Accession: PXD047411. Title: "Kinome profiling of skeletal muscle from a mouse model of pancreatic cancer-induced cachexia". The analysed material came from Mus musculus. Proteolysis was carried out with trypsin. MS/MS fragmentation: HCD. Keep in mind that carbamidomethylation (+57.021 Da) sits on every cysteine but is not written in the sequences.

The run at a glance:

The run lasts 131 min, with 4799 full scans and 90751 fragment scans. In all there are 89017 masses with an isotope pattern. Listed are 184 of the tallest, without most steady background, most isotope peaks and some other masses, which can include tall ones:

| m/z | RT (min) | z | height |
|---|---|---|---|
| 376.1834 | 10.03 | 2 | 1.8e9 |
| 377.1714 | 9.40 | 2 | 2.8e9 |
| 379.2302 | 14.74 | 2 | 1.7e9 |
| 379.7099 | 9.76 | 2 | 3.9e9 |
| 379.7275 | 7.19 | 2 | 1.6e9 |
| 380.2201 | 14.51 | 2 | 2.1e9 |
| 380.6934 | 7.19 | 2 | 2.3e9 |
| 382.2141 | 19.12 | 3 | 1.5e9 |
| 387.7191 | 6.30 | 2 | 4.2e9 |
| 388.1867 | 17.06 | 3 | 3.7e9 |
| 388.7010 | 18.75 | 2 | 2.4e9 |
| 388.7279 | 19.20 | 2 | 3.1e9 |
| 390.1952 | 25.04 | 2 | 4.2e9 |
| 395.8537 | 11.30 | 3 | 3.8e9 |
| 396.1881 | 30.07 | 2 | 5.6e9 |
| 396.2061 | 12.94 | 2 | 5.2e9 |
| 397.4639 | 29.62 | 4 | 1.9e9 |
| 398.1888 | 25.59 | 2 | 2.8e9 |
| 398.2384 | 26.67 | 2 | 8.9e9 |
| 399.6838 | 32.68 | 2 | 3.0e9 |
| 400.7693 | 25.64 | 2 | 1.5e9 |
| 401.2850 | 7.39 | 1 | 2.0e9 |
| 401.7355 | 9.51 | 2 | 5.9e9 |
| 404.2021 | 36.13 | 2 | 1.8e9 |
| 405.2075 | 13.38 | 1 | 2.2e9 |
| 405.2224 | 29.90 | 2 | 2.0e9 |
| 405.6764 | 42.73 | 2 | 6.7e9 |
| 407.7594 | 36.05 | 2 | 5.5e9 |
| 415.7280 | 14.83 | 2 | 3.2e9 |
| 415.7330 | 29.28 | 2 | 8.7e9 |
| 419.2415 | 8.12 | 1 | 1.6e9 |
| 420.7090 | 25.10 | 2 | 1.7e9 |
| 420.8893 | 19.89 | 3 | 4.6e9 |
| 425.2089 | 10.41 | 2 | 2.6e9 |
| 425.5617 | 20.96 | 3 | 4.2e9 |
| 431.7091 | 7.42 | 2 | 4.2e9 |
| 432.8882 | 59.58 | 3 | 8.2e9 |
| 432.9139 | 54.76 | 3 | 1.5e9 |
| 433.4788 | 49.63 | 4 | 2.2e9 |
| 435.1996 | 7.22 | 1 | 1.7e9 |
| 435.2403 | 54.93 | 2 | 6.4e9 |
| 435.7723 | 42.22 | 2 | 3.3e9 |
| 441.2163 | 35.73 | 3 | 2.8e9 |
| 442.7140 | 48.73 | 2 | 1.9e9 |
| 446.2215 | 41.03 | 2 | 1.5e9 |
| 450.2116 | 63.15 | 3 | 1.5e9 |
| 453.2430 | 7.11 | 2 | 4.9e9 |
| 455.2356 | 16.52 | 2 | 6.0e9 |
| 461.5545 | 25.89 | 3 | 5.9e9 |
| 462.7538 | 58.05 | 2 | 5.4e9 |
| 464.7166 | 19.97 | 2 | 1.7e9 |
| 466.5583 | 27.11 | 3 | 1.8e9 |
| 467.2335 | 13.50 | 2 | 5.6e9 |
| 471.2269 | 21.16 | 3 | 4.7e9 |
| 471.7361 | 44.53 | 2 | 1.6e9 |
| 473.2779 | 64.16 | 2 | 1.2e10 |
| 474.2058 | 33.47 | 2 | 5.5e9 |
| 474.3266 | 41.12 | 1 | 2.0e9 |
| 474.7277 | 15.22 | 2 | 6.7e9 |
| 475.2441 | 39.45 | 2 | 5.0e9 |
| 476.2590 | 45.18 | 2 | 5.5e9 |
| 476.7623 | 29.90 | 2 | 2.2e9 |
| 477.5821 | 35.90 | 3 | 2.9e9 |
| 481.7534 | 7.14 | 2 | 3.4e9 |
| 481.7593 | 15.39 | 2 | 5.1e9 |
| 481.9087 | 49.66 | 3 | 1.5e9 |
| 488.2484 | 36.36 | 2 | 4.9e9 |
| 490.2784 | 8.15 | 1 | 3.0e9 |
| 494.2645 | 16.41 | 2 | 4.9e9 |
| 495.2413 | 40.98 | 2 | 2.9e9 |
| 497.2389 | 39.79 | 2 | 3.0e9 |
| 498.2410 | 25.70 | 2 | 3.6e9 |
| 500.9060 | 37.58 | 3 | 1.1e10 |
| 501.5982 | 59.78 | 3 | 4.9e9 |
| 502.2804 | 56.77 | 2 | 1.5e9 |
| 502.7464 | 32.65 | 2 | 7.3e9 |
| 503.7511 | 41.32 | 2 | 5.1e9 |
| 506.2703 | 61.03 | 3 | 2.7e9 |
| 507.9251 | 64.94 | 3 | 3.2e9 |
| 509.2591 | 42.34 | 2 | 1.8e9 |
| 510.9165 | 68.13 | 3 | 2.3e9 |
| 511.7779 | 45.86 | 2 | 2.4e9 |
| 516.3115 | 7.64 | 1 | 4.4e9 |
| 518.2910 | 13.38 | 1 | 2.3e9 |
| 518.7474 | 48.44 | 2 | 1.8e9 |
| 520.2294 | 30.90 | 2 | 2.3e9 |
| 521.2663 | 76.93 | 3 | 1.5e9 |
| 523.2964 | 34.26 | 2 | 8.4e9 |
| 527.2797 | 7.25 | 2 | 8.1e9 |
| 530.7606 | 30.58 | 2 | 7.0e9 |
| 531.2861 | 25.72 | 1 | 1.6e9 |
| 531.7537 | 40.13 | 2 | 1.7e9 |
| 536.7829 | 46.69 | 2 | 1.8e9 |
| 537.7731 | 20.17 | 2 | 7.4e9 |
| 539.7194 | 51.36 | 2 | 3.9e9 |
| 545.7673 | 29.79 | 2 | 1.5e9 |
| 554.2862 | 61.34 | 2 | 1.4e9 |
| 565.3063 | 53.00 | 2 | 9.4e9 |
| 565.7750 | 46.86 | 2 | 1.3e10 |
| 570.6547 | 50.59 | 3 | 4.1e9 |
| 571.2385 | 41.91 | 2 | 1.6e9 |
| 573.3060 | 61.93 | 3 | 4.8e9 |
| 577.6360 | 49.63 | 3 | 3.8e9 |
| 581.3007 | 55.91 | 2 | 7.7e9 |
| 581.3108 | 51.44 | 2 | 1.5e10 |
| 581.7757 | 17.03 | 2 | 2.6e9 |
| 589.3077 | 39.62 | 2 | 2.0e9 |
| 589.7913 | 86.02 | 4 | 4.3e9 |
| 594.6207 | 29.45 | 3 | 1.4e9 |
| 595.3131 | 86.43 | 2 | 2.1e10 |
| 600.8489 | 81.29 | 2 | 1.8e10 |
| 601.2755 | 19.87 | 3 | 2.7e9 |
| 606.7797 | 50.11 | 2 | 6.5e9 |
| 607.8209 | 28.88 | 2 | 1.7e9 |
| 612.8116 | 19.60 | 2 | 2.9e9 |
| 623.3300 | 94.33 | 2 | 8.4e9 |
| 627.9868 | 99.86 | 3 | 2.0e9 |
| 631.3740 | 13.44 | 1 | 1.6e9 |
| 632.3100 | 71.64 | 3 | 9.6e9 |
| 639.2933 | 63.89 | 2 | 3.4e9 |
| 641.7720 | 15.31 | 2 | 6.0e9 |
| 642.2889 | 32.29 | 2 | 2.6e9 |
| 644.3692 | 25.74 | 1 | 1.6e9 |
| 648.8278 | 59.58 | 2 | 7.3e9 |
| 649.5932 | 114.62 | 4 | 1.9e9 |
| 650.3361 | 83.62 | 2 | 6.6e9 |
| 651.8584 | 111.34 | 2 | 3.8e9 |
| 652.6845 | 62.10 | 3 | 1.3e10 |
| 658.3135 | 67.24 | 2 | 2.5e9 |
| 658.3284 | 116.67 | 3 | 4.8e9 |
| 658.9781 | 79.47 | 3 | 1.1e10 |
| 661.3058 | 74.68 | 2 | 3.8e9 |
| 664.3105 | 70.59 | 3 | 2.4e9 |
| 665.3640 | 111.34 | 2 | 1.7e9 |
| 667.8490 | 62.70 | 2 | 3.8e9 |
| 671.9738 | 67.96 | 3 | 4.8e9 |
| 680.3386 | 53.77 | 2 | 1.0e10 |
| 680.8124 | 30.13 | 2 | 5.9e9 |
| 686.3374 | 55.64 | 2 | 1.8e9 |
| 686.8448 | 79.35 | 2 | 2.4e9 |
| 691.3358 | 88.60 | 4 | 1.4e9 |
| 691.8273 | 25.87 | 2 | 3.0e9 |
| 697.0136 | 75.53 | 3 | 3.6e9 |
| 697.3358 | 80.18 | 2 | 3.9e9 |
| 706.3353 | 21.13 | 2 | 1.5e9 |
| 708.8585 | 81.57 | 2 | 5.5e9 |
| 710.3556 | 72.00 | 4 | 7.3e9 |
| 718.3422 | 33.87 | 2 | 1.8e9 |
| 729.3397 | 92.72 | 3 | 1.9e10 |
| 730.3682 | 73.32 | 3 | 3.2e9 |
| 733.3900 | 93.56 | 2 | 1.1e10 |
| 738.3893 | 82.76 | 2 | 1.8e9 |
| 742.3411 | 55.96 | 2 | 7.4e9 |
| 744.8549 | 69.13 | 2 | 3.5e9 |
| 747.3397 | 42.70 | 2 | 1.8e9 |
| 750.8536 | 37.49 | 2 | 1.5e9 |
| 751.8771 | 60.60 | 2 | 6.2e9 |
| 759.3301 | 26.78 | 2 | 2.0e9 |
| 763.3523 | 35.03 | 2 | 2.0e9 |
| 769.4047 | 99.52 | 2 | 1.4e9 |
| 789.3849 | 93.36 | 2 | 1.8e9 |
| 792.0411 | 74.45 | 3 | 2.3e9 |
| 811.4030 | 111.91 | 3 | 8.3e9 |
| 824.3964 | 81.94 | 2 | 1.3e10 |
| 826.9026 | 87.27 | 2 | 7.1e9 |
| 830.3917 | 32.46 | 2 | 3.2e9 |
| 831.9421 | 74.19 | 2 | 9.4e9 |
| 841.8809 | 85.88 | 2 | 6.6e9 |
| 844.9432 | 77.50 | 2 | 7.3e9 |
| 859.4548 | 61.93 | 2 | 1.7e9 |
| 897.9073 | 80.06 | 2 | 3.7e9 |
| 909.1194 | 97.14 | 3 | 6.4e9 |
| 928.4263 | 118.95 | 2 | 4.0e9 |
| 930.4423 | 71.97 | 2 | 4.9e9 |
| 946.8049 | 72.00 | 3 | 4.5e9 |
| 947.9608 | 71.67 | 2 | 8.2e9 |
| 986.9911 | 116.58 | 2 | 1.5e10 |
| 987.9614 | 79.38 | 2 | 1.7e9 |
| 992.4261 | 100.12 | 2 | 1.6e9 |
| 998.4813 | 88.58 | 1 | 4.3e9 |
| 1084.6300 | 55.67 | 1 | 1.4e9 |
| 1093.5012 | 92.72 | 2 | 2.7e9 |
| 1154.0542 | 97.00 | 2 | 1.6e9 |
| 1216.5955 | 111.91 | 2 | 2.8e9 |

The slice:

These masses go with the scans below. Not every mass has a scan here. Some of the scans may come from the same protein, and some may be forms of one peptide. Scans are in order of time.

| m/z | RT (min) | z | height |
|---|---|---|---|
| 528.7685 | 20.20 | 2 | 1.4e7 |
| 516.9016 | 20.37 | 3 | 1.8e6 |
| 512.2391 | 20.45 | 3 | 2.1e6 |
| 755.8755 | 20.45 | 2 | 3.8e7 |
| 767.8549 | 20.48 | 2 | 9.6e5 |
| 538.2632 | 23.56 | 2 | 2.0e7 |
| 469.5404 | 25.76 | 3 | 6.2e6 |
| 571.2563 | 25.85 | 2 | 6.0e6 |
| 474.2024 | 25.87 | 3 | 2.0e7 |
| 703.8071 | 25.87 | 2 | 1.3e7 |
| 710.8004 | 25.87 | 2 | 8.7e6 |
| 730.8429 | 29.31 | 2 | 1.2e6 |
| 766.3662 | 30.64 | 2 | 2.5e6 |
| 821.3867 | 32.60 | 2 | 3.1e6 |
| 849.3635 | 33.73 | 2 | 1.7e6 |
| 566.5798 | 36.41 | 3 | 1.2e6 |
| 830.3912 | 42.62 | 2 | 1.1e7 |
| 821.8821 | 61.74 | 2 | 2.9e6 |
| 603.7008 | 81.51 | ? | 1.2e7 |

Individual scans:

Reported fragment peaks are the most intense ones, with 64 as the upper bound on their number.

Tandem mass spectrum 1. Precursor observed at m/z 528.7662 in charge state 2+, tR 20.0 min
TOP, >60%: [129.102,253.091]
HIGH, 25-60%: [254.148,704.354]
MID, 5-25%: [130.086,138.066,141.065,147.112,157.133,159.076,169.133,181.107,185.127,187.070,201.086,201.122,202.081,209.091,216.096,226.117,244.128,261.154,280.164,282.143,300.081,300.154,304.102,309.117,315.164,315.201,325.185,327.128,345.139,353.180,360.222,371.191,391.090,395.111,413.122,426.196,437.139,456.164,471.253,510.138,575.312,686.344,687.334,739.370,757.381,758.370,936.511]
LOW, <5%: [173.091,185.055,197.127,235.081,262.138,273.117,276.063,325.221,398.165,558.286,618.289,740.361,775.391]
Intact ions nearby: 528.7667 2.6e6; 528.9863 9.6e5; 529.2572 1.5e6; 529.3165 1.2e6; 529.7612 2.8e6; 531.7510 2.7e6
Peptide: ADIAE(-h2o)SQVNK
Posterior probability: 0.75
Source protein: Myosin-4 (Myh4, Q5SX39) (or a close relative), if the peptide is right
Fragment assignments: y1 (147.112), y2 (261.154), y3 (360.222), y5 (575.312), y6 (686.344), y7 (757.381), b2 (187.070), b3 (300.154), b4 (371.191), y1-H2O (129.102), y1-NH3 (130.086), y2-NH3 (244.128), y4-NH3 (471.253), y5-NH3 (558.286), y7-H2O (739.370), b3-H2O (282.143), b4-H2O (353.180), a2 (159.076), int. E(-h2o)SQ-H2O (309.117), int. SQV (315.164), int. E(-h2o)SQ (327.128), int. AE(-h2o)SQ (398.165), int. E(-h2o)SQV (426.196)

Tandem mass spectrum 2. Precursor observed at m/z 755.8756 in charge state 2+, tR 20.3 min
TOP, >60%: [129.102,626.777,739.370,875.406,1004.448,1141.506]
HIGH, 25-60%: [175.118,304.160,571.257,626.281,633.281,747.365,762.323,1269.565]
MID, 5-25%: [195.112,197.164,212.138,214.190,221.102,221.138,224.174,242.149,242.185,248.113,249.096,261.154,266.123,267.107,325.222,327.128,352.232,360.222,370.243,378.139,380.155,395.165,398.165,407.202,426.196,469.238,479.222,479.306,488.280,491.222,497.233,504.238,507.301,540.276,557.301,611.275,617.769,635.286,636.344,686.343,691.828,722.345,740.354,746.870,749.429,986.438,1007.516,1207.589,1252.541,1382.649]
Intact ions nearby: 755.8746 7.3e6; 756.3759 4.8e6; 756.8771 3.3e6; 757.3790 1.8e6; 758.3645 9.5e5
Peptide: KIQHELEEAEER
Posterior probability: 0.50
Also possible: KLQHELEEAEER, probability 0.50
Source protein: Myosin-4 (Myh4, Q5SX39) (or a close relative)
Fragment assignments (first sequence): y1 (175.118), y2 (304.160), y4 (504.238), y5 (633.281), y6 (762.323), y7 (875.406), y8 (1004.448), y9 (1141.506), y9++ (571.257), y10 (1269.565), y10++ (635.286), y11 (1382.649), y11++ (691.828), b2 (242.185), b3 (370.243), b4 (507.301), b5 (636.344), b6 (749.429), b8 (1007.516), b10 (1207.589), y8-H2O (986.438), y10-NH3 (1252.541), y10-H2O++ (626.281), y10-NH3++ (626.777), b2-H2O (224.174), b3-H2O (352.232), a2 (214.190), a4 (479.306), parent-H2O++ (746.870), parent-NH3++ (747.365), int. IQ (242.149), int. HE-H2O (249.096), int. QH (266.123), int. HE (267.107), int. QHE (395.165)

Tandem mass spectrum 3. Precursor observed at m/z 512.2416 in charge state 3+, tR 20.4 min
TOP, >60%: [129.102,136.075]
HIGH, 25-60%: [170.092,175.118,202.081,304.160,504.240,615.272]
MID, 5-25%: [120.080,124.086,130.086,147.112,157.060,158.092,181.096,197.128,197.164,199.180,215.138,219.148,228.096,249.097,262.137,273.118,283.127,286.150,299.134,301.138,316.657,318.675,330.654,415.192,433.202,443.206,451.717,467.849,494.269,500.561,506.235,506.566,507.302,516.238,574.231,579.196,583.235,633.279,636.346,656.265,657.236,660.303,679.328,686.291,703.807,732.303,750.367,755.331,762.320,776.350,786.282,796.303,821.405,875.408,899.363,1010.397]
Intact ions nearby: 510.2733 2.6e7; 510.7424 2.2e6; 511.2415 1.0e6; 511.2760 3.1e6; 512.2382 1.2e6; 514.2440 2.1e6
Peptide: KIQHELEEAEER plus an aluminium ion in place of three protons (+23.958 Da), site not determined
Posterior probability: 0.45
Also possible: KLQHELEEAEER and an aluminium ion in place of three protons (+23.958 Da), position not fixed by the fragments, probability 0.45
Source protein: Myosin-4 (Myh4, Q5SX39) (or a close relative)
Fragment assignments (first sequence): y1 (175.118), y2 (304.160), y3 (433.202), y4 (504.240), y5 (633.279), y6 (762.320), y7 (875.408), y9++ (583.235), y11++ (703.807), b4 (507.302), b5 (660.303), b5++ (330.654), b7++ (451.717), b8++ (516.238), y1-NH3 (158.092), y2-H2O (286.150), y3-H2O (415.192), y5-H2O (615.272), y8-H2O (1010.397), y9-H2O++ (574.231), b7-NH3++ (443.206), parent-H2O+++ (506.235), parent-NH3+++ (506.566)

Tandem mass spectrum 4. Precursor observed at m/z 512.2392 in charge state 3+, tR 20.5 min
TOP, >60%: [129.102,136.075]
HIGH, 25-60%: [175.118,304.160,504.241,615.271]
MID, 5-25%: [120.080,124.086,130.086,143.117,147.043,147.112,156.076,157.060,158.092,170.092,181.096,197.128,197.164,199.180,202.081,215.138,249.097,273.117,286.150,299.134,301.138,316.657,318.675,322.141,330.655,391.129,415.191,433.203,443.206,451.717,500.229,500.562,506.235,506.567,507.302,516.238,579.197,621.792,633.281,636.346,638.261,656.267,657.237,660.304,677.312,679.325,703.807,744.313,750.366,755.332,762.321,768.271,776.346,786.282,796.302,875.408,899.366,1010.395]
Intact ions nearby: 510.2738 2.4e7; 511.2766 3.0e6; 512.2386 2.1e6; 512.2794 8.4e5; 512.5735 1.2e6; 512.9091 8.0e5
Peptide: KIQHELEEAEER and an aluminium ion in place of three protons (+23.958 Da), position not fixed by the fragments
Posterior probability: 0.45
Also possible: KLQHELEEAEER with an aluminium ion in place of three protons (+23.958 Da); the site is not settled, probability 0.45
Source protein: Myosin-4 (Myh4, Q5SX39) (or a close relative)
Fragment assignments (first sequence): y1 (175.118), y2 (304.160), y3 (433.203), y4 (504.241), y5 (633.281), y6 (762.321), y7 (875.408), y11++ (703.807), b4 (507.302), b5 (660.304), b5++ (330.655), b7++ (451.717), b8++ (516.238), y1-NH3 (158.092), y2-H2O (286.150), y3-H2O (415.191), y5-H2O (615.271), y6-H2O (744.313), y8-H2O (1010.395), y10-H2O++ (638.261), b5-NH3++ (322.141), b7-NH3++ (443.206), parent-H2O+++ (506.235), parent-NH3+++ (506.567)

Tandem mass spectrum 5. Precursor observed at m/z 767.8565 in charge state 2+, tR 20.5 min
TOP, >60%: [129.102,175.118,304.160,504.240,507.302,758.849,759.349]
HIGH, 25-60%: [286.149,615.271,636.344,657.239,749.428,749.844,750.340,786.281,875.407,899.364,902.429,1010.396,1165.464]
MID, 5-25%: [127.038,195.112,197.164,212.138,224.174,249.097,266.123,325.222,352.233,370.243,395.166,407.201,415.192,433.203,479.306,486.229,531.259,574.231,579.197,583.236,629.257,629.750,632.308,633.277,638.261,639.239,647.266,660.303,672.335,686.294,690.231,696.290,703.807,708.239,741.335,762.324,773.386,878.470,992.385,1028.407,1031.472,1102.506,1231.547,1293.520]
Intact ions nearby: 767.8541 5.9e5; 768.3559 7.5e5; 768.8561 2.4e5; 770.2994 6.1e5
Peptide: KIQHELEEAEER + an aluminium ion in place of three protons (+23.958 Da) (site open)
Posterior probability: 0.45
Also possible: KLQHELEEAEER, carrying an aluminium ion in place of three protons (+23.958 Da) at an undetermined site, probability 0.45
Source protein: Myosin-4 (Myh4, Q5SX39) (or a close relative)
Fragment assignments (first sequence): y1 (175.118), y2 (304.160), y3 (433.203), y4 (504.240), y5 (633.277), y6 (786.281), y7 (899.364), y8 (1028.407), y9 (1165.464), y9++ (583.236), y10 (1293.520), y10++ (647.266), y11++ (703.807), b3 (370.243), b4 (507.302), b5 (636.344), b6 (749.428), b7 (902.429), b8 (1031.472), b9 (1102.506), b10 (1231.547), y2-H2O (286.149), y3-H2O (415.192), y4-H2O (486.229), y5-H2O (615.271), y8-H2O (1010.396), y9-H2O++ (574.231), y10-H2O++ (638.261), b2-H2O (224.174), b3-H2O (352.233), a4 (479.306), parent-H2O++ (758.849), int. QH (266.123), int. QHE (395.166), parent-H2O++ isotope (759.349)

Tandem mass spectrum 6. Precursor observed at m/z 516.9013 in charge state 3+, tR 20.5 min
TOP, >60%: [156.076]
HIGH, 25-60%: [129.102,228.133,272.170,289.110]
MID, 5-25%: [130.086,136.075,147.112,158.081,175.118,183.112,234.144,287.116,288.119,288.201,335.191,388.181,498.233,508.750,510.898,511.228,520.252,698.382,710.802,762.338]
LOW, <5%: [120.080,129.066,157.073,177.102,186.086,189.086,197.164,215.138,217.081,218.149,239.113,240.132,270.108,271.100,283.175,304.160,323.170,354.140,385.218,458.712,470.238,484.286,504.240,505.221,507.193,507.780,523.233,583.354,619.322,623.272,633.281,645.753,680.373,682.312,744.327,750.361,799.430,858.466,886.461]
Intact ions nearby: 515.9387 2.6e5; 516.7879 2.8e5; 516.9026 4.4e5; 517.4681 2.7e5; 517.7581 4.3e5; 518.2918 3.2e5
Peptide: KIQHELEEAEER with a calcium ion in place of two protons (+37.947 Da); the site is not settled
Posterior probability: 0.35
Also possible: KLQHELEEAEER + a calcium ion in place of two protons (+37.947 Da) (site open), probability 0.35
Source protein: Myosin-4 (Myh4, Q5SX39) (or a close relative), if the peptide is right
Fragment assignments (first sequence): y1 (175.118), y2 (304.160), y4 (504.240), y5 (633.281), y11++ (710.802), b7++ (458.712), b8++ (523.233), b10++ (623.272), y10-NH3++ (645.753), parent-H2O+++ (510.898), parent-NH3+++ (511.228)

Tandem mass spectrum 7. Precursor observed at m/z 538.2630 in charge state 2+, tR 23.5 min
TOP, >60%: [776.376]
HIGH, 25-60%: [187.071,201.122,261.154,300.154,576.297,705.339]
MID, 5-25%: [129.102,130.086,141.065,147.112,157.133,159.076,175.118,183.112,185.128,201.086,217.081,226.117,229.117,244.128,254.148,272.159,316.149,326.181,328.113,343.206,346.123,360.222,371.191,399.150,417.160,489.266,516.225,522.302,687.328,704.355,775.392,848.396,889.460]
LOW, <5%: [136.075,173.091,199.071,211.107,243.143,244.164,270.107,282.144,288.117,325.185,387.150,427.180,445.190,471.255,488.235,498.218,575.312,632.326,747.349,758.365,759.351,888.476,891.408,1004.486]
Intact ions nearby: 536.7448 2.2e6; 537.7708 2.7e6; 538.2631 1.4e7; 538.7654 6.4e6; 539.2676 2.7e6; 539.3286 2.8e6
Peptide: ADIAESQ(deam)VNK
Posterior probability: 0.99
Source protein: Myosin-4 (Myh4, Q5SX39) (or a close relative)
Fragment assignments: y1 (147.112), y2 (261.154), y3 (360.222), y4 (489.266), y5 (576.297), y6 (705.339), y7 (776.376), y8 (889.460), y9 (1004.486), b2 (187.071), b3 (300.154), b4 (371.191), y1-H2O (129.102), y1-NH3 (130.086), y2-H2O (243.143), y2-NH3 (244.128), y4-H2O (471.255), y6-H2O (687.328), y7-H2O (758.365), y7-NH3 (759.351), b3-H2O (282.144), a2 (159.076), a3 (272.159), int. IA-CO (157.133), int. AE-CO (173.091), int. IA (185.128), int. ES-H2O (199.071), int. AE (201.086), int. DI-CO (201.122), int. ES (217.081), int. DI (229.117), int. AES-H2O (270.107), int. AES (288.117), int. SQ(deam)V (316.149), int. ESQ(deam)-H2O (328.113), int. ESQ(deam) (346.123), int. AESQ(deam) (417.160), int. ESQ(deam)V (445.190)

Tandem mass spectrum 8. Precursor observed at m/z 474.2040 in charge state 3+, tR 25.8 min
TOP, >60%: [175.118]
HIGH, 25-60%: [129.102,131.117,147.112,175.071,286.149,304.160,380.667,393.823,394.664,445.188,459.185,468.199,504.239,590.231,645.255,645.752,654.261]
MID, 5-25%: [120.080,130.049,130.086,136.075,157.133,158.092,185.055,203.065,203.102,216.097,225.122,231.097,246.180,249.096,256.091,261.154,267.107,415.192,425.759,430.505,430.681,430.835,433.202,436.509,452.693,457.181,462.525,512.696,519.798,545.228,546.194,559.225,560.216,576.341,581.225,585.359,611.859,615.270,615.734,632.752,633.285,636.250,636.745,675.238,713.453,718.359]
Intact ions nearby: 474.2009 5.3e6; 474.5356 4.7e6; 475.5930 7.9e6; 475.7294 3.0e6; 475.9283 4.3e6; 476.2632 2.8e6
Peptide: IQHELEEAEER and a calcium ion in place of two protons (+37.947 Da), position not fixed by the fragments
Posterior probability: 0.45
Also possible: LQHELEEAEER with a calcium ion in place of two protons (+37.947 Da); the site is not settled, probability 0.45
Source protein: Myosin-4 (Myh4, Q5SX39) (or a close relative)
Fragment assignments (first sequence): y1 (175.118), y2 (304.160), y3 (433.202), y4 (504.239), y5 (633.285), y9++ (590.231), y9+++ (393.823), y10++ (654.261), y10+++ (436.509), b4 (546.194), b6++ (394.664), b7++ (459.185), b9++ (559.225), y1-NH3 (158.092), y2-H2O (286.149), y3-H2O (415.192), y5-H2O (615.270), y8-H2O++ (512.696), y9-H2O++ (581.225), y10-H2O++ (645.255), y10-NH3++ (645.752), b2-NH3 (225.122), parent-H2O+++ (468.199)

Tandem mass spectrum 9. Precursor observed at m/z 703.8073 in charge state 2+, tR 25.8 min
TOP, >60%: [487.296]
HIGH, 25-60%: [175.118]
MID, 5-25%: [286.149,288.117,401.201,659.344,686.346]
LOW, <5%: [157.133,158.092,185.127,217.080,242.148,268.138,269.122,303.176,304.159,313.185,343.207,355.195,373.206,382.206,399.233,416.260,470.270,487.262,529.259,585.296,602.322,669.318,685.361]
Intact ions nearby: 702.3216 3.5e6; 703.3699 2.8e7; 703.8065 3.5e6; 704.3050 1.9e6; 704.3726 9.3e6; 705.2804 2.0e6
Peptide: unidentified

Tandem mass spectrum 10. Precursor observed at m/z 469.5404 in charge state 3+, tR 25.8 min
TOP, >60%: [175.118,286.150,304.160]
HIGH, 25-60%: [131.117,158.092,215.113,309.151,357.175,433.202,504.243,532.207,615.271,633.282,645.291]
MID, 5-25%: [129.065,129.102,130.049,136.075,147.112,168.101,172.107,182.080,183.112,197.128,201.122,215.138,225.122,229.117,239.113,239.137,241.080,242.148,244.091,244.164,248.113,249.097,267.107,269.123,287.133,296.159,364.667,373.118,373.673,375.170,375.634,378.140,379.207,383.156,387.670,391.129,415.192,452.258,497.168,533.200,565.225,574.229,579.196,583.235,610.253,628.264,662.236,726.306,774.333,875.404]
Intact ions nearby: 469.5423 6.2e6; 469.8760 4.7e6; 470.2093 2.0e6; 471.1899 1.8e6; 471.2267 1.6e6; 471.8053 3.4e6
Peptide: IQHELEEAEER + an aluminium ion in place of three protons (+23.958 Da) (site open)
Posterior probability: 0.45
Also possible: LQHELEEAEER + an aluminium ion in place of three protons (+23.958 Da) (site open), probability 0.45
Source protein: Myosin-4 (Myh4, Q5SX39) (or a close relative)
Fragment assignments (first sequence): y1 (175.118), y2 (304.160), y3 (433.202), y4 (504.243), y5 (633.282), y7 (875.404), y9++ (583.235), b2 (242.148), b3 (379.207), b4 (532.207), b5 (645.291), b6 (774.333), b6++ (387.670), y1-NH3 (158.092), y2-H2O (286.150), y2-NH3 (287.133), y3-H2O (415.192), y5-H2O (615.271), y9-H2O++ (574.229), b2-NH3 (225.122), b5-NH3 (628.264)

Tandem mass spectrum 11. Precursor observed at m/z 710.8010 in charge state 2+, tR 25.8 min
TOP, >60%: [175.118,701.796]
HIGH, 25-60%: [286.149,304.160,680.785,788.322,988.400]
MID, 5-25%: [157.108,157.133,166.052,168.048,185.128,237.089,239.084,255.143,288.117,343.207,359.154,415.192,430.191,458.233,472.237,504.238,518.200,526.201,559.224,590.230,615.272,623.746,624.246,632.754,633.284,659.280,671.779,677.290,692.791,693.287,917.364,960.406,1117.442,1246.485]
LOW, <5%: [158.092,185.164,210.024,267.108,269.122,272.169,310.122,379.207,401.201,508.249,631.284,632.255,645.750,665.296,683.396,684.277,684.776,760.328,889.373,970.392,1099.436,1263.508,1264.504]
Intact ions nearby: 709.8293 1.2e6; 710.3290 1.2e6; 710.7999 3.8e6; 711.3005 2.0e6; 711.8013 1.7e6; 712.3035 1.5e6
Peptide: IQHELEEAEER with a calcium ion in place of two protons (+37.947 Da); the site is not settled
Posterior probability: 0.45
Also possible: LQHELEEAEER with a calcium ion in place of two protons (+37.947 Da) (unlocalised), probability 0.45
Source protein: Myosin-4 (Myh4, Q5SX39) (or a close relative)
Fragment assignments (first sequence): y1 (175.118), y2 (304.160), y4 (504.238), y5 (633.284), y9++ (590.230), b3 (379.207), b5 (659.280), b6 (788.322), b7 (917.364), b8 (988.400), b9 (1117.442), b9++ (559.224), b10 (1246.485), b10++ (623.746), y1-H2O (157.108), y1-NH3 (158.092), y2-H2O (286.149), y3-H2O (415.192), y5-H2O (615.272), y10-NH3++ (645.750), b8-H2O (970.392), b9-H2O (1099.436), a5 (631.284), a6 (760.328), a7 (889.373), a8 (960.406), parent-H2O++ (701.796), b10++ isotope (624.246)

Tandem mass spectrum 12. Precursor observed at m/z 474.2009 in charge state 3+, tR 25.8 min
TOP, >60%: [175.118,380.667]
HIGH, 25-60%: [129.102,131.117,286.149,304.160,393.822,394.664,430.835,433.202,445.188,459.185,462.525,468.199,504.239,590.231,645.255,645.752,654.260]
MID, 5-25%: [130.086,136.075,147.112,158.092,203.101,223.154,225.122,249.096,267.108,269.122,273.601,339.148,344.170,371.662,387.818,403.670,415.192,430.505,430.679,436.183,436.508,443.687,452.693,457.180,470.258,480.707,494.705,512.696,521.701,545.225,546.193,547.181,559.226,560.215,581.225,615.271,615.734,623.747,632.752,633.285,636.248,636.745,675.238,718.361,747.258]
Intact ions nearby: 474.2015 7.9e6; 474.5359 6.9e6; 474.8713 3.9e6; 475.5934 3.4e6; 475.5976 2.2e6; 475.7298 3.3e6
Peptide: IQHELEEAEER plus a calcium ion in place of two protons (+37.947 Da), site not determined
Posterior probability: 0.45
Also possible: LQHELEEAEER, carrying a calcium ion in place of two protons (+37.947 Da) at an undetermined site, probability 0.45
Source protein: Myosin-4 (Myh4, Q5SX39) (or a close relative)
Fragment assignments (first sequence): y1 (175.118), y2 (304.160), y3 (433.202), y4 (504.239), y5 (633.285), y8++ (521.701), y9++ (590.231), y9+++ (393.822), y10++ (654.260), y10+++ (436.508), b4 (546.193), b4++ (273.601), b6++ (394.664), b7++ (459.185), b8++ (494.705), b9++ (559.226), b10++ (623.747), y1-NH3 (158.092), y2-H2O (286.149), y3-H2O (415.192), y5-H2O (615.271), y8-H2O++ (512.696), y9-H2O++ (581.225), y10-H2O++ (645.255), y10-NH3++ (645.752), b2-NH3 (225.122), parent-H2O+++ (468.199), int. HE(ca)LE (547.181)

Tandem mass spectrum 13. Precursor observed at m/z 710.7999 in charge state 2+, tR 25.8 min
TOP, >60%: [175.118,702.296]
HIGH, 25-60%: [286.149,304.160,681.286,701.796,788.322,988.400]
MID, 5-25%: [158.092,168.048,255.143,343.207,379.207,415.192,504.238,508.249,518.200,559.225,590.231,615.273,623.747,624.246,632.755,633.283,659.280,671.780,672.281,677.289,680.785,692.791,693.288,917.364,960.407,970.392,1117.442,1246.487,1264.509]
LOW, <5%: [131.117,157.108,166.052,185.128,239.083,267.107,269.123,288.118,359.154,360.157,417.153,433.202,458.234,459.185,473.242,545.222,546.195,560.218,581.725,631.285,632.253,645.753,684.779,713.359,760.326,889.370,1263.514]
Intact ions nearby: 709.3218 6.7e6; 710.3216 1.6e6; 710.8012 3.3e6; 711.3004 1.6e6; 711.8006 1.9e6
Peptide: IQHELEEAEER with a calcium ion in place of two protons (+37.947 Da); the site is not settled
Posterior probability: 0.45
Also possible: LQHELEEAEER plus a calcium ion in place of two protons (+37.947 Da), site not determined, probability 0.45
Source protein: Myosin-4 (Myh4, Q5SX39) (or a close relative)
Fragment assignments (first sequence): y1 (175.118), y2 (304.160), y3 (433.202), y4 (504.238), y5 (633.283), y9++ (590.231), b3 (379.207), b4 (546.195), b5 (659.280), b6 (788.322), b7 (917.364), b7++ (459.185), b8 (988.400), b9 (1117.442), b9++ (559.225), b10 (1246.487), b10++ (623.747), y1-H2O (157.108), y1-NH3 (158.092), y2-H2O (286.149), y3-H2O (415.192), y5-H2O (615.273), y10-NH3++ (645.753), b8-H2O (970.392), a4 (518.200), a5 (631.285), a6 (760.326), a7 (889.370), a8 (960.407), parent-H2O++ (701.796), b10++ isotope (624.246), parent-H2O++ isotope (702.296)

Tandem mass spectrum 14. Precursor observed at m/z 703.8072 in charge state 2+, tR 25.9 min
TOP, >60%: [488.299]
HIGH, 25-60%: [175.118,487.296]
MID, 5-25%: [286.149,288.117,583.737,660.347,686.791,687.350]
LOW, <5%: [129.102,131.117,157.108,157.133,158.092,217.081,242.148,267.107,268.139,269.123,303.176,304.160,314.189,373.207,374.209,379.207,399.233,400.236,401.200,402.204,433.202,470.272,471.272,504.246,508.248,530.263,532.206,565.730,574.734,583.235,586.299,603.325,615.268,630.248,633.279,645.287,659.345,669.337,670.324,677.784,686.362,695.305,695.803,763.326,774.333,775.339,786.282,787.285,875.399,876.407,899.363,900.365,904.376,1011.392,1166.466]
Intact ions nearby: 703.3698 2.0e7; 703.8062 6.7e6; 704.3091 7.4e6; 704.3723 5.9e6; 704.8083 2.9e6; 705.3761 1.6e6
Peptide: IQHELEEAEER with an aluminium ion in place of three protons (+23.958 Da) (unlocalised)
Posterior probability: 0.45
Also possible: LQHELEEAEER and an aluminium ion in place of three protons (+23.958 Da), position not fixed by the fragments, probability 0.45
Source protein: Myosin-4 (Myh4, Q5SX39) (or a close relative)
Fragment assignments (first sequence): y1 (175.118), y2 (304.160), y3 (433.202), y5 (633.279), y7 (875.399), y9++ (583.235), b2 (242.148), b3 (379.207), b4 (532.206), b5 (645.287), b6 (774.333), y1-H2O (157.108), y1-NH3 (158.092), y2-H2O (286.149), y5-H2O (615.268)

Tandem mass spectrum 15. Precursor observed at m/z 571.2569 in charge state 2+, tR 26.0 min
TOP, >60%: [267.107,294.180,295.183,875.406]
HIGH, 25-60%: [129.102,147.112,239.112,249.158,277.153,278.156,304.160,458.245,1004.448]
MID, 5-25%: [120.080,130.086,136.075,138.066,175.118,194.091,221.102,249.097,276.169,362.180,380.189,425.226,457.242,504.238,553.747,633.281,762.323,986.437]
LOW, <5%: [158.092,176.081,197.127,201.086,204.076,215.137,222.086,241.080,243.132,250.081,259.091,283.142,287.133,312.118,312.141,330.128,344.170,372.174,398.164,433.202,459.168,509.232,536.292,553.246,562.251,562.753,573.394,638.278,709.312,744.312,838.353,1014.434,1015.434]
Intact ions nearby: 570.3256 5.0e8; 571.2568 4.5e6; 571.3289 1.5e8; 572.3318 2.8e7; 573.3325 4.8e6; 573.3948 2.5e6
Peptide: HELEEAEER
Posterior probability: 0.99
Source protein: Myosin-4 (Myh4, Q5SX39) (or a close relative)
Fragment assignments: y1 (175.118), y2 (304.160), y3 (433.202), y4 (504.238), y5 (633.281), y6 (762.323), y7 (875.406), y8 (1004.448), b2 (267.107), b3 (380.189), b4 (509.232), b5 (638.278), b6 (709.312), b7 (838.353), y1-NH3 (158.092), y2-NH3 (287.133), y6-H2O (744.312), y8-H2O (986.437), b2-H2O (249.097), b3-H2O (362.180), a2 (239.112), parent-H2O++ (562.251), int. EA (201.086), int. EL-CO (215.137), int. EE-H2O (241.080), int. EL (243.132), int. EE (259.091), int. EEA-H2O (312.118), int. EEA (330.128), int. ELE (372.174), int. EEAE (459.168), parent-H2O++ isotope (562.753)

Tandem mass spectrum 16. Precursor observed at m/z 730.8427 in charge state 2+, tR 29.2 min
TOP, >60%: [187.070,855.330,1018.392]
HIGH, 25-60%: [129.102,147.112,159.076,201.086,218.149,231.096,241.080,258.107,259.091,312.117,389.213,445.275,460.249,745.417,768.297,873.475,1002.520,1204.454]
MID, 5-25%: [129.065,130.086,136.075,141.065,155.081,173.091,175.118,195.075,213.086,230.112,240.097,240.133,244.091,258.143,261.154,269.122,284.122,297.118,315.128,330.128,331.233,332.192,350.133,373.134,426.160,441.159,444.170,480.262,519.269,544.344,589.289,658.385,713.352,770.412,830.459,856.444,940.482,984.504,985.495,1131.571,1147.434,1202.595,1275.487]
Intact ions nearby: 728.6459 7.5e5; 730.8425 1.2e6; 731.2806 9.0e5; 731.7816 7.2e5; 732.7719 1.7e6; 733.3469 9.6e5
Peptide: EEAEEQSNVNLAK
Posterior probability: 0.99
Source protein: Myosin-4 (Myh4, Q5SX39) (or a close relative)
Fragment assignments: y1 (147.112), y2 (218.149), y3 (331.233), y4 (445.275), y5 (544.344), y6 (658.385), y7 (745.417), y8 (873.475), y9 (1002.520), y11 (1202.595), b2 (259.091), b3 (330.128), y1-H2O (129.102), y1-NH3 (130.086), y8-NH3 (856.444), y9-H2O (984.504), y9-NH3 (985.495), b2-H2O (241.080), b3-H2O (312.117), b4-H2O (441.159), a2 (231.096)

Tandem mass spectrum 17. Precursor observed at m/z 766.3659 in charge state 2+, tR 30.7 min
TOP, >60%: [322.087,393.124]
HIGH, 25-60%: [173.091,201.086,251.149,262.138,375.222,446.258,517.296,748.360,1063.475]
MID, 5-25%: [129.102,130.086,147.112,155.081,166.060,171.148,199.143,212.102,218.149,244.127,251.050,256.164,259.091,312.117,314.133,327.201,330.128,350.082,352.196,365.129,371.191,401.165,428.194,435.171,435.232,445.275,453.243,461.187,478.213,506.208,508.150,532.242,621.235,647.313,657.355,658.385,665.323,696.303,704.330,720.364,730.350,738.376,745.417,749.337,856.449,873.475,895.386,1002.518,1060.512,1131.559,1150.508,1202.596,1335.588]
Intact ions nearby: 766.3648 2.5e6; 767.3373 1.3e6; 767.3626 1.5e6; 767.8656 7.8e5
Relative to scan 16, the neutral mass is about 71.05 Da heavier. The peaks in common include that scan's y1, y2, y4, y6, y7, y8, y9 and y11. Moved by the same mass: that scan's b2 to 330.128 (b3 here), b3 to 401.165 (b4 here).
Peptide: AEEAEEQSNVNLAK
Posterior probability: 0.99
Source protein: Myosin-4 (Myh4, Q5SX39) (or a close relative)
Fragment assignments: y1 (147.112), y2 (218.149), y4 (445.275), y6 (658.385), y7 (745.417), y8 (873.475), y9 (1002.518), y10 (1131.559), y11 (1202.596), b2 (201.086), b3 (330.128), b4 (401.165), y1-H2O (129.102), y1-NH3 (130.086), y8-NH3 (856.449), b3-H2O (312.117), a2 (173.091), int. VNL (327.201)

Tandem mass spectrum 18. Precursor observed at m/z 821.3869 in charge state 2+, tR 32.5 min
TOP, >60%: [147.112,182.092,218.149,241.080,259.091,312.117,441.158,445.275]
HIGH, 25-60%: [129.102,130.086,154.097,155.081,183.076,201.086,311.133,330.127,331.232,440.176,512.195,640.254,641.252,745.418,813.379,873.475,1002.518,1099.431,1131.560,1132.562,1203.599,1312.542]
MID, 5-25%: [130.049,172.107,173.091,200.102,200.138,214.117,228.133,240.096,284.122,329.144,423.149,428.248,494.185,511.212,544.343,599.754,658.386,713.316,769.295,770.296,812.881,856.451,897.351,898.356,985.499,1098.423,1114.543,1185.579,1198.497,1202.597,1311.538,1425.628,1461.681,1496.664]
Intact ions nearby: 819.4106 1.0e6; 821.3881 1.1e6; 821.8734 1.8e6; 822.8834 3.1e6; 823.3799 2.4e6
Compared with scan 17, this peptide measures about 110.04 Da heavier. The peaks in common include scan 17's y2, y4, y6, y7, y8, y9, y10 and y11. Shifted by that mass: that scan's b3 to 440.176 (b4 here), b4 to 511.212 (b5 here).
Peptide: QAEE(-h2o)AEEQSNVNLAK
Posterior probability: 0.90
Source protein: Myosin-4 (Myh4, Q5SX39) (or a close relative)
Fragment assignments: y1 (147.112), y2 (218.149), y3 (331.232), y4 (445.275), y5 (544.343), y6 (658.386), y7 (745.418), y8 (873.475), y9 (1002.518), y10 (1131.560), y11 (1202.597), b2 (200.102), b3 (329.144), b4 (440.176), b5 (511.212), b6 (640.254), b7 (769.295), b8 (897.351), b10 (1098.423), b12 (1311.538), y1-H2O (129.102), y1-NH3 (130.086), y2-H2O (200.138), y4-NH3 (428.248), y8-NH3 (856.451), y9-NH3 (985.499), y11-NH3 (1185.579), b2-H2O (182.092), b2-NH3 (183.076), b3-H2O (311.133), b3-NH3 (312.117), b4-NH3 (423.149), b5-NH3 (494.185), a2 (172.107), int. AE-CO (173.091), int. AE (201.086), int. NV (214.117), int. NL (228.133), int. EE(-h2o) (241.080), int. EE (259.091), int. AEE (330.127), int. EE(-h2o)AE (441.158), y10 isotope (1132.562), y11 isotope (1203.599)

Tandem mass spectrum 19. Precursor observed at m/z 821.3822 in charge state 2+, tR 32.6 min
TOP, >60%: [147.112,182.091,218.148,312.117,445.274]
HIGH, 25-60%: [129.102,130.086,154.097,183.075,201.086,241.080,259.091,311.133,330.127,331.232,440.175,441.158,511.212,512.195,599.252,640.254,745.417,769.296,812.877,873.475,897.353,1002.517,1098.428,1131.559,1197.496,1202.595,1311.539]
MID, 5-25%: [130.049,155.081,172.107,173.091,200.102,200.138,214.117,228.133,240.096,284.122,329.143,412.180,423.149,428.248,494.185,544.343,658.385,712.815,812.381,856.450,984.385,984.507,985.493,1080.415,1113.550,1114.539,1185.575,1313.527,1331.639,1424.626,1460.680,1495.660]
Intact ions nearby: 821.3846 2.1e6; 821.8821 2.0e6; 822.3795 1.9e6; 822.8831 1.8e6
The same precursor as scan 18 and at about the same time. The peaks in common include scan 18's y4, y5, y6, y7, y8, y9, y10 and y11.
Peptide: QAEE(-h2o)AEEQSNVNLAK
Posterior probability: 0.75
Also possible: QAE(-h2o)EAEEQSNVNLAK, probability 0.15
Source protein: Myosin-4 (Myh4, Q5SX39) (or a close relative)
Fragment assignments (first sequence): y1 (147.112), y2 (218.148), y3 (331.232), y4 (445.274), y5 (544.343), y6 (658.385), y7 (745.417), y8 (873.475), y9 (1002.517), y10 (1131.559), y11 (1202.595), b2 (200.102), b3 (329.143), b4 (440.175), b5 (511.212), b6 (640.254), b7 (769.296), b8 (897.353), b9 (984.385), b10 (1098.428), b11 (1197.496), b12 (1311.539), b13 (1424.626), b14 (1495.660), y1-H2O (129.102), y1-NH3 (130.086), y2-H2O (200.138), y4-NH3 (428.248), y8-NH3 (856.450), y9-H2O (984.507), y9-NH3 (985.493), y10-H2O (1113.550), y10-NH3 (1114.539), y11-NH3 (1185.575), b2-H2O (182.091), b2-NH3 (183.075), b3-H2O (311.133), b3-NH3 (312.117), b4-NH3 (423.149), b5-NH3 (494.185), b10-H2O (1080.415), a2 (172.107), a4 (412.180), parent-H2O++ (812.381), parent-NH3++ (812.877), int. AE-CO (173.091), int. AE (201.086), int. NV (214.117), int. NL (228.133), int. EE(-h2o) (241.080), int. EE (259.091), int. AEE (330.127), int. EE(-h2o)AE (441.158)

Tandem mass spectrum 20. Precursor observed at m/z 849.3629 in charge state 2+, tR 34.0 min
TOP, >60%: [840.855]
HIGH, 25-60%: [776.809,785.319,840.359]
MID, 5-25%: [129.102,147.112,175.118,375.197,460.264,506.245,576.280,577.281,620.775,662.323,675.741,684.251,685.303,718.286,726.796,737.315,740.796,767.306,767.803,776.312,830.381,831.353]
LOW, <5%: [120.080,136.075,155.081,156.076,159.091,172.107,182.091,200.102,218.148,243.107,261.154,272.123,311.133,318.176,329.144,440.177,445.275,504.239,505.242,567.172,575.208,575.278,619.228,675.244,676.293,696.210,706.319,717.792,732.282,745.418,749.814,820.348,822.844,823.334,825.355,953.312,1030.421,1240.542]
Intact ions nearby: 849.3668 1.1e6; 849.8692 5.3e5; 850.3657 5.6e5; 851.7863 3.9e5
Relative to scan 18, this peptide measures about 55.95 Da heavier. The peaks in common include scan 18's b2, b3, y1, y2, y4 and y7. Moved by the same mass: that scan's b6 to 696.210, b8 to 953.312.
Peptide: QAEEAEEQSNVNLAK, carrying a calcium ion in place of two protons (+37.947 Da) at an undetermined site
Posterior probability: 0.75
Source protein: Myosin-4 (Myh4, Q5SX39) (or a close relative), if the peptide is right
Fragment assignments: y1 (147.112), y2 (218.148), y4 (445.275), y7 (745.418), y11 (1240.542), y11++ (620.775), y13++ (749.814), b2 (200.102), b3 (329.144), b6 (696.210), b8 (953.312), y1-H2O (129.102), y12-H2O++ (676.293), b2-H2O (182.091), b3-H2O (311.133), b4-H2O (440.177), a2 (172.107), parent-H2O++ (840.359), parent-NH3++ (840.855)

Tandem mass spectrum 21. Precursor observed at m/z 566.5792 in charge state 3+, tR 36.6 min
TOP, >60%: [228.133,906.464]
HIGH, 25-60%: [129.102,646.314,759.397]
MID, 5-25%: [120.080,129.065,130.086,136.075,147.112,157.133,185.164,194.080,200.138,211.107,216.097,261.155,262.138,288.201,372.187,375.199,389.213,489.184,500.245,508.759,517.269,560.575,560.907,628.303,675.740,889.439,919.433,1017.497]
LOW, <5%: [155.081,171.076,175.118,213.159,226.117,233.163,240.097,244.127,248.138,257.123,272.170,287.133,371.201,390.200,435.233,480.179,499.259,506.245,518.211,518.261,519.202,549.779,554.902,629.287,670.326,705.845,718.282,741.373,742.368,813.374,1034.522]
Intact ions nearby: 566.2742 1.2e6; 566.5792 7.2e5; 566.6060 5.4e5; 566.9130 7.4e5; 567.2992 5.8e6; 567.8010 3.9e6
Peptide: QAEEAEEQSNVNLAK and a calcium ion in place of two protons (+37.947 Da), position not fixed by the fragments
Posterior probability: 0.40
Source protein: Myosin-4 (Myh4, Q5SX39) (or a close relative), if the peptide is right
Fragment assignments: y1 (147.112), y1-H2O (129.102), y1-NH3 (130.086), y2-H2O (200.138), parent-H2O+++ (560.575), parent-NH3+++ (560.907)

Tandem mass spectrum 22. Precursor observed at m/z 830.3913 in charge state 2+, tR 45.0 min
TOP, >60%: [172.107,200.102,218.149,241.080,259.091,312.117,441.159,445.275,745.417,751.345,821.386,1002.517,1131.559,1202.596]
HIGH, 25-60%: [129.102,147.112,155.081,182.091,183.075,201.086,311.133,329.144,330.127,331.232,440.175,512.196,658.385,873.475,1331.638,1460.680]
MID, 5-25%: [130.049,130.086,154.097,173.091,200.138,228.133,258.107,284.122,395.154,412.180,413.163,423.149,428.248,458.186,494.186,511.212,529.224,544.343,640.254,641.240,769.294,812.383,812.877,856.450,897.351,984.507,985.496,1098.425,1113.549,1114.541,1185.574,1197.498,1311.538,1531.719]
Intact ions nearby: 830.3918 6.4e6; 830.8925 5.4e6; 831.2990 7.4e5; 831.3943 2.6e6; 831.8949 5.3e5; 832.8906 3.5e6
Compared with scan 18, the neutral mass is about 18.01 Da heavier. The peaks in common include that scan's y4, y5, y6, y7, y8, y9, y10 and y11. Moved by the same mass: scan 18's b4 to 458.186, b5 to 529.224.
Peptide: QAEEAEEQSNVNLAK
Posterior probability: 0.99
Source protein: Myosin-4 (Myh4, Q5SX39) (or a close relative)
Fragment assignments: y1 (147.112), y2 (218.149), y3 (331.232), y4 (445.275), y5 (544.343), y6 (658.385), y7 (745.417), y8 (873.475), y9 (1002.517), y10 (1131.559), y11 (1202.596), y12 (1331.638), y13 (1460.680), y14 (1531.719), b2 (200.102), b3 (329.144), b4 (458.186), b5 (529.224), y1-H2O (129.102), y1-NH3 (130.086), y2-H2O (200.138), y4-NH3 (428.248), y8-NH3 (856.450), y9-H2O (984.507), y9-NH3 (985.496), y10-H2O (1113.549), y10-NH3 (1114.541), y11-NH3 (1185.574), b2-H2O (182.091), b2-NH3 (183.075), b3-H2O (311.133), b3-NH3 (312.117), b4-H2O (440.175), b4-NH3 (441.159), b5-H2O (511.212), b5-NH3 (512.196), b6-H2O (640.254), b6-NH3 (641.240), b7-H2O (769.294), b8-H2O (897.351), b10-H2O (1098.425), b11-H2O (1197.498), b12-H2O (1311.538), a2 (172.107), parent-H2O++ (821.386), int. AE-CO (173.091), int. AE (201.086), int. NL (228.133), int. EE-H2O (241.080), int. EQ (258.107), int. EE (259.091), int. AEE (330.127)

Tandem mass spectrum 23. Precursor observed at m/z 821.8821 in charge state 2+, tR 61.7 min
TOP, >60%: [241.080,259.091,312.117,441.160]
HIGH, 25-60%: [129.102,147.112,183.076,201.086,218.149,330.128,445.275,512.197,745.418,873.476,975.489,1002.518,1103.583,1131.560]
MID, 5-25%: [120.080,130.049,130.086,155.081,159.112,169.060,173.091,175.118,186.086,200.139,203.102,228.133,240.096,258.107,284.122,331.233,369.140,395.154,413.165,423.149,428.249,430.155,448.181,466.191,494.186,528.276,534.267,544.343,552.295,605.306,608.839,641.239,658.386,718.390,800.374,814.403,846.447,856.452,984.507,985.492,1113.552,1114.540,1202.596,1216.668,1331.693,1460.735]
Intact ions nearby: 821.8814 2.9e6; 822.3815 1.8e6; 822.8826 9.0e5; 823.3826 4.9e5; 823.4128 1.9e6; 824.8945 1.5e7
Against scan 22, the neutral mass is about 17.02 Da lighter. The peaks in common include that scan's y4, y5, y6, y7, y8, y9, y10 and y11. Moved by the same mass: that scan's b3 to 312.117, b4 to 441.160, b5 to 512.197.
Peptide: (pyro)-QAEEAEEQSNVNLAK
Posterior probability: 0.99
Source protein: Myosin-4 (Myh4, Q5SX39) (or a close relative)
Fragment assignments: y1 (147.112), y2 (218.149), y3 (331.233), y4 (445.275), y5 (544.343), y6 (658.386), y7 (745.418), y8 (873.476), y9 (1002.518), y10 (1131.560), y11 (1202.596), b2 (183.076), b3 (312.117), b4 (441.160), b5 (512.197), b6 (641.239), y1-H2O (129.102), y1-NH3 (130.086), y2-H2O (200.139), y4-NH3 (428.249), y8-NH3 (856.452), y9-H2O (984.507), y9-NH3 (985.492), y10-H2O (1113.552), y10-NH3 (1114.540), b4-H2O (423.149), b5-H2O (494.186), a2 (155.081), a3 (284.122), a4 (413.165), int. AE-CO (173.091), int. AE (201.086), int. NL (228.133), int. EQ-H2O (240.096), int. EE-H2O (241.080), int. EQ (258.107), int. EE (259.091), int. AEE (330.128)

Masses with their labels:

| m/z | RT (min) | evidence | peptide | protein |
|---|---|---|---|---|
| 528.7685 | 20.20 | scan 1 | ADIAE(-h2o)SQVNK (uncertain) | Myh4 (or a close relative), if the peptide is right |
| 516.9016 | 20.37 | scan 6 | KIQHELEEAEER with a calcium ion in place of two protons (+37.947 Da) (unlocalised) (only a guess) | Myh4 (or a close relative), if the peptide is right |
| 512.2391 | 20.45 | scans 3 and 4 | KIQHELEEAEER, carrying an aluminium ion in place of three protons (+23.958 Da) at an undetermined site (I or L uncertain) | Myh4 (or a close relative) |
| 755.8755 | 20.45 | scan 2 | KIQHELEEAEER (I or L uncertain) | Myh4 (or a close relative) |
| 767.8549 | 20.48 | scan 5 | KIQHELEEAEER with an aluminium ion in place of three protons (+23.958 Da) (unlocalised) (I or L uncertain) | Myh4 (or a close relative) |
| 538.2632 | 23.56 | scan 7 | ADIAESQ(deam)VNK | Myh4 (or a close relative) |
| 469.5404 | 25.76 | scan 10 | IQHELEEAEER with an aluminium ion in place of three protons (+23.958 Da) (unlocalised) (I or L uncertain) | Myh4 (or a close relative) |
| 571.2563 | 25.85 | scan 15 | HELEEAEER | Myh4 (or a close relative) |
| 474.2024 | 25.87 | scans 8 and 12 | IQHELEEAEER and a calcium ion in place of two protons (+37.947 Da), position not fixed by the fragments (I or L uncertain) | Myh4 (or a close relative) |
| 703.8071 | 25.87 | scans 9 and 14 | IQHELEEAEER and an aluminium ion in place of three protons (+23.958 Da), position not fixed by the fragments (I or L uncertain) | Myh4 (or a close relative) |
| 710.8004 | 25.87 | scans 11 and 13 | IQHELEEAEER plus a calcium ion in place of two protons (+37.947 Da), site not determined (I or L uncertain) | Myh4 (or a close relative) |
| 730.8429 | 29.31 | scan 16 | EEAEEQSNVNLAK | Myh4 (or a close relative) |
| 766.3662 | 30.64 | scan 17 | AEEAEEQSNVNLAK | Myh4 (or a close relative) |
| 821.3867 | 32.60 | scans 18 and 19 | QAEE(-h2o)AEEQSNVNLAK | Myh4 (or a close relative) |
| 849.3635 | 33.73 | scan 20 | QAEEAEEQSNVNLAK + a calcium ion in place of two protons (+37.947 Da) (site open) (uncertain) | Myh4 (or a close relative), if the peptide is right |
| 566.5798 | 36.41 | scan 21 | QAEEAEEQSNVNLAK and a calcium ion in place of two protons (+37.947 Da), position not fixed by the fragments (only a guess) | Myh4 (or a close relative), if the peptide is right |
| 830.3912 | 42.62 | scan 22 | QAEEAEEQSNVNLAK | Myh4 (or a close relative) |
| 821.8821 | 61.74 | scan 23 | (pyro)-QAEEAEEQSNVNLAK | Myh4 (or a close relative) |
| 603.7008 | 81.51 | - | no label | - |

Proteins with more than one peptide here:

- Scans 2, 3, 4, 5, 7, 8, 10, 11, 12, 13, 14, 15, 16, 17, 18, 19, 22 and 23: 7 peptides of Myosin-4 (Myh4, Q5SX39). These scans cover residues 1885-1899 and 1902-1923 of its 1939 residues. Each could also come from a close relative. Scans 1, 6, 20 and 21 may belong here too.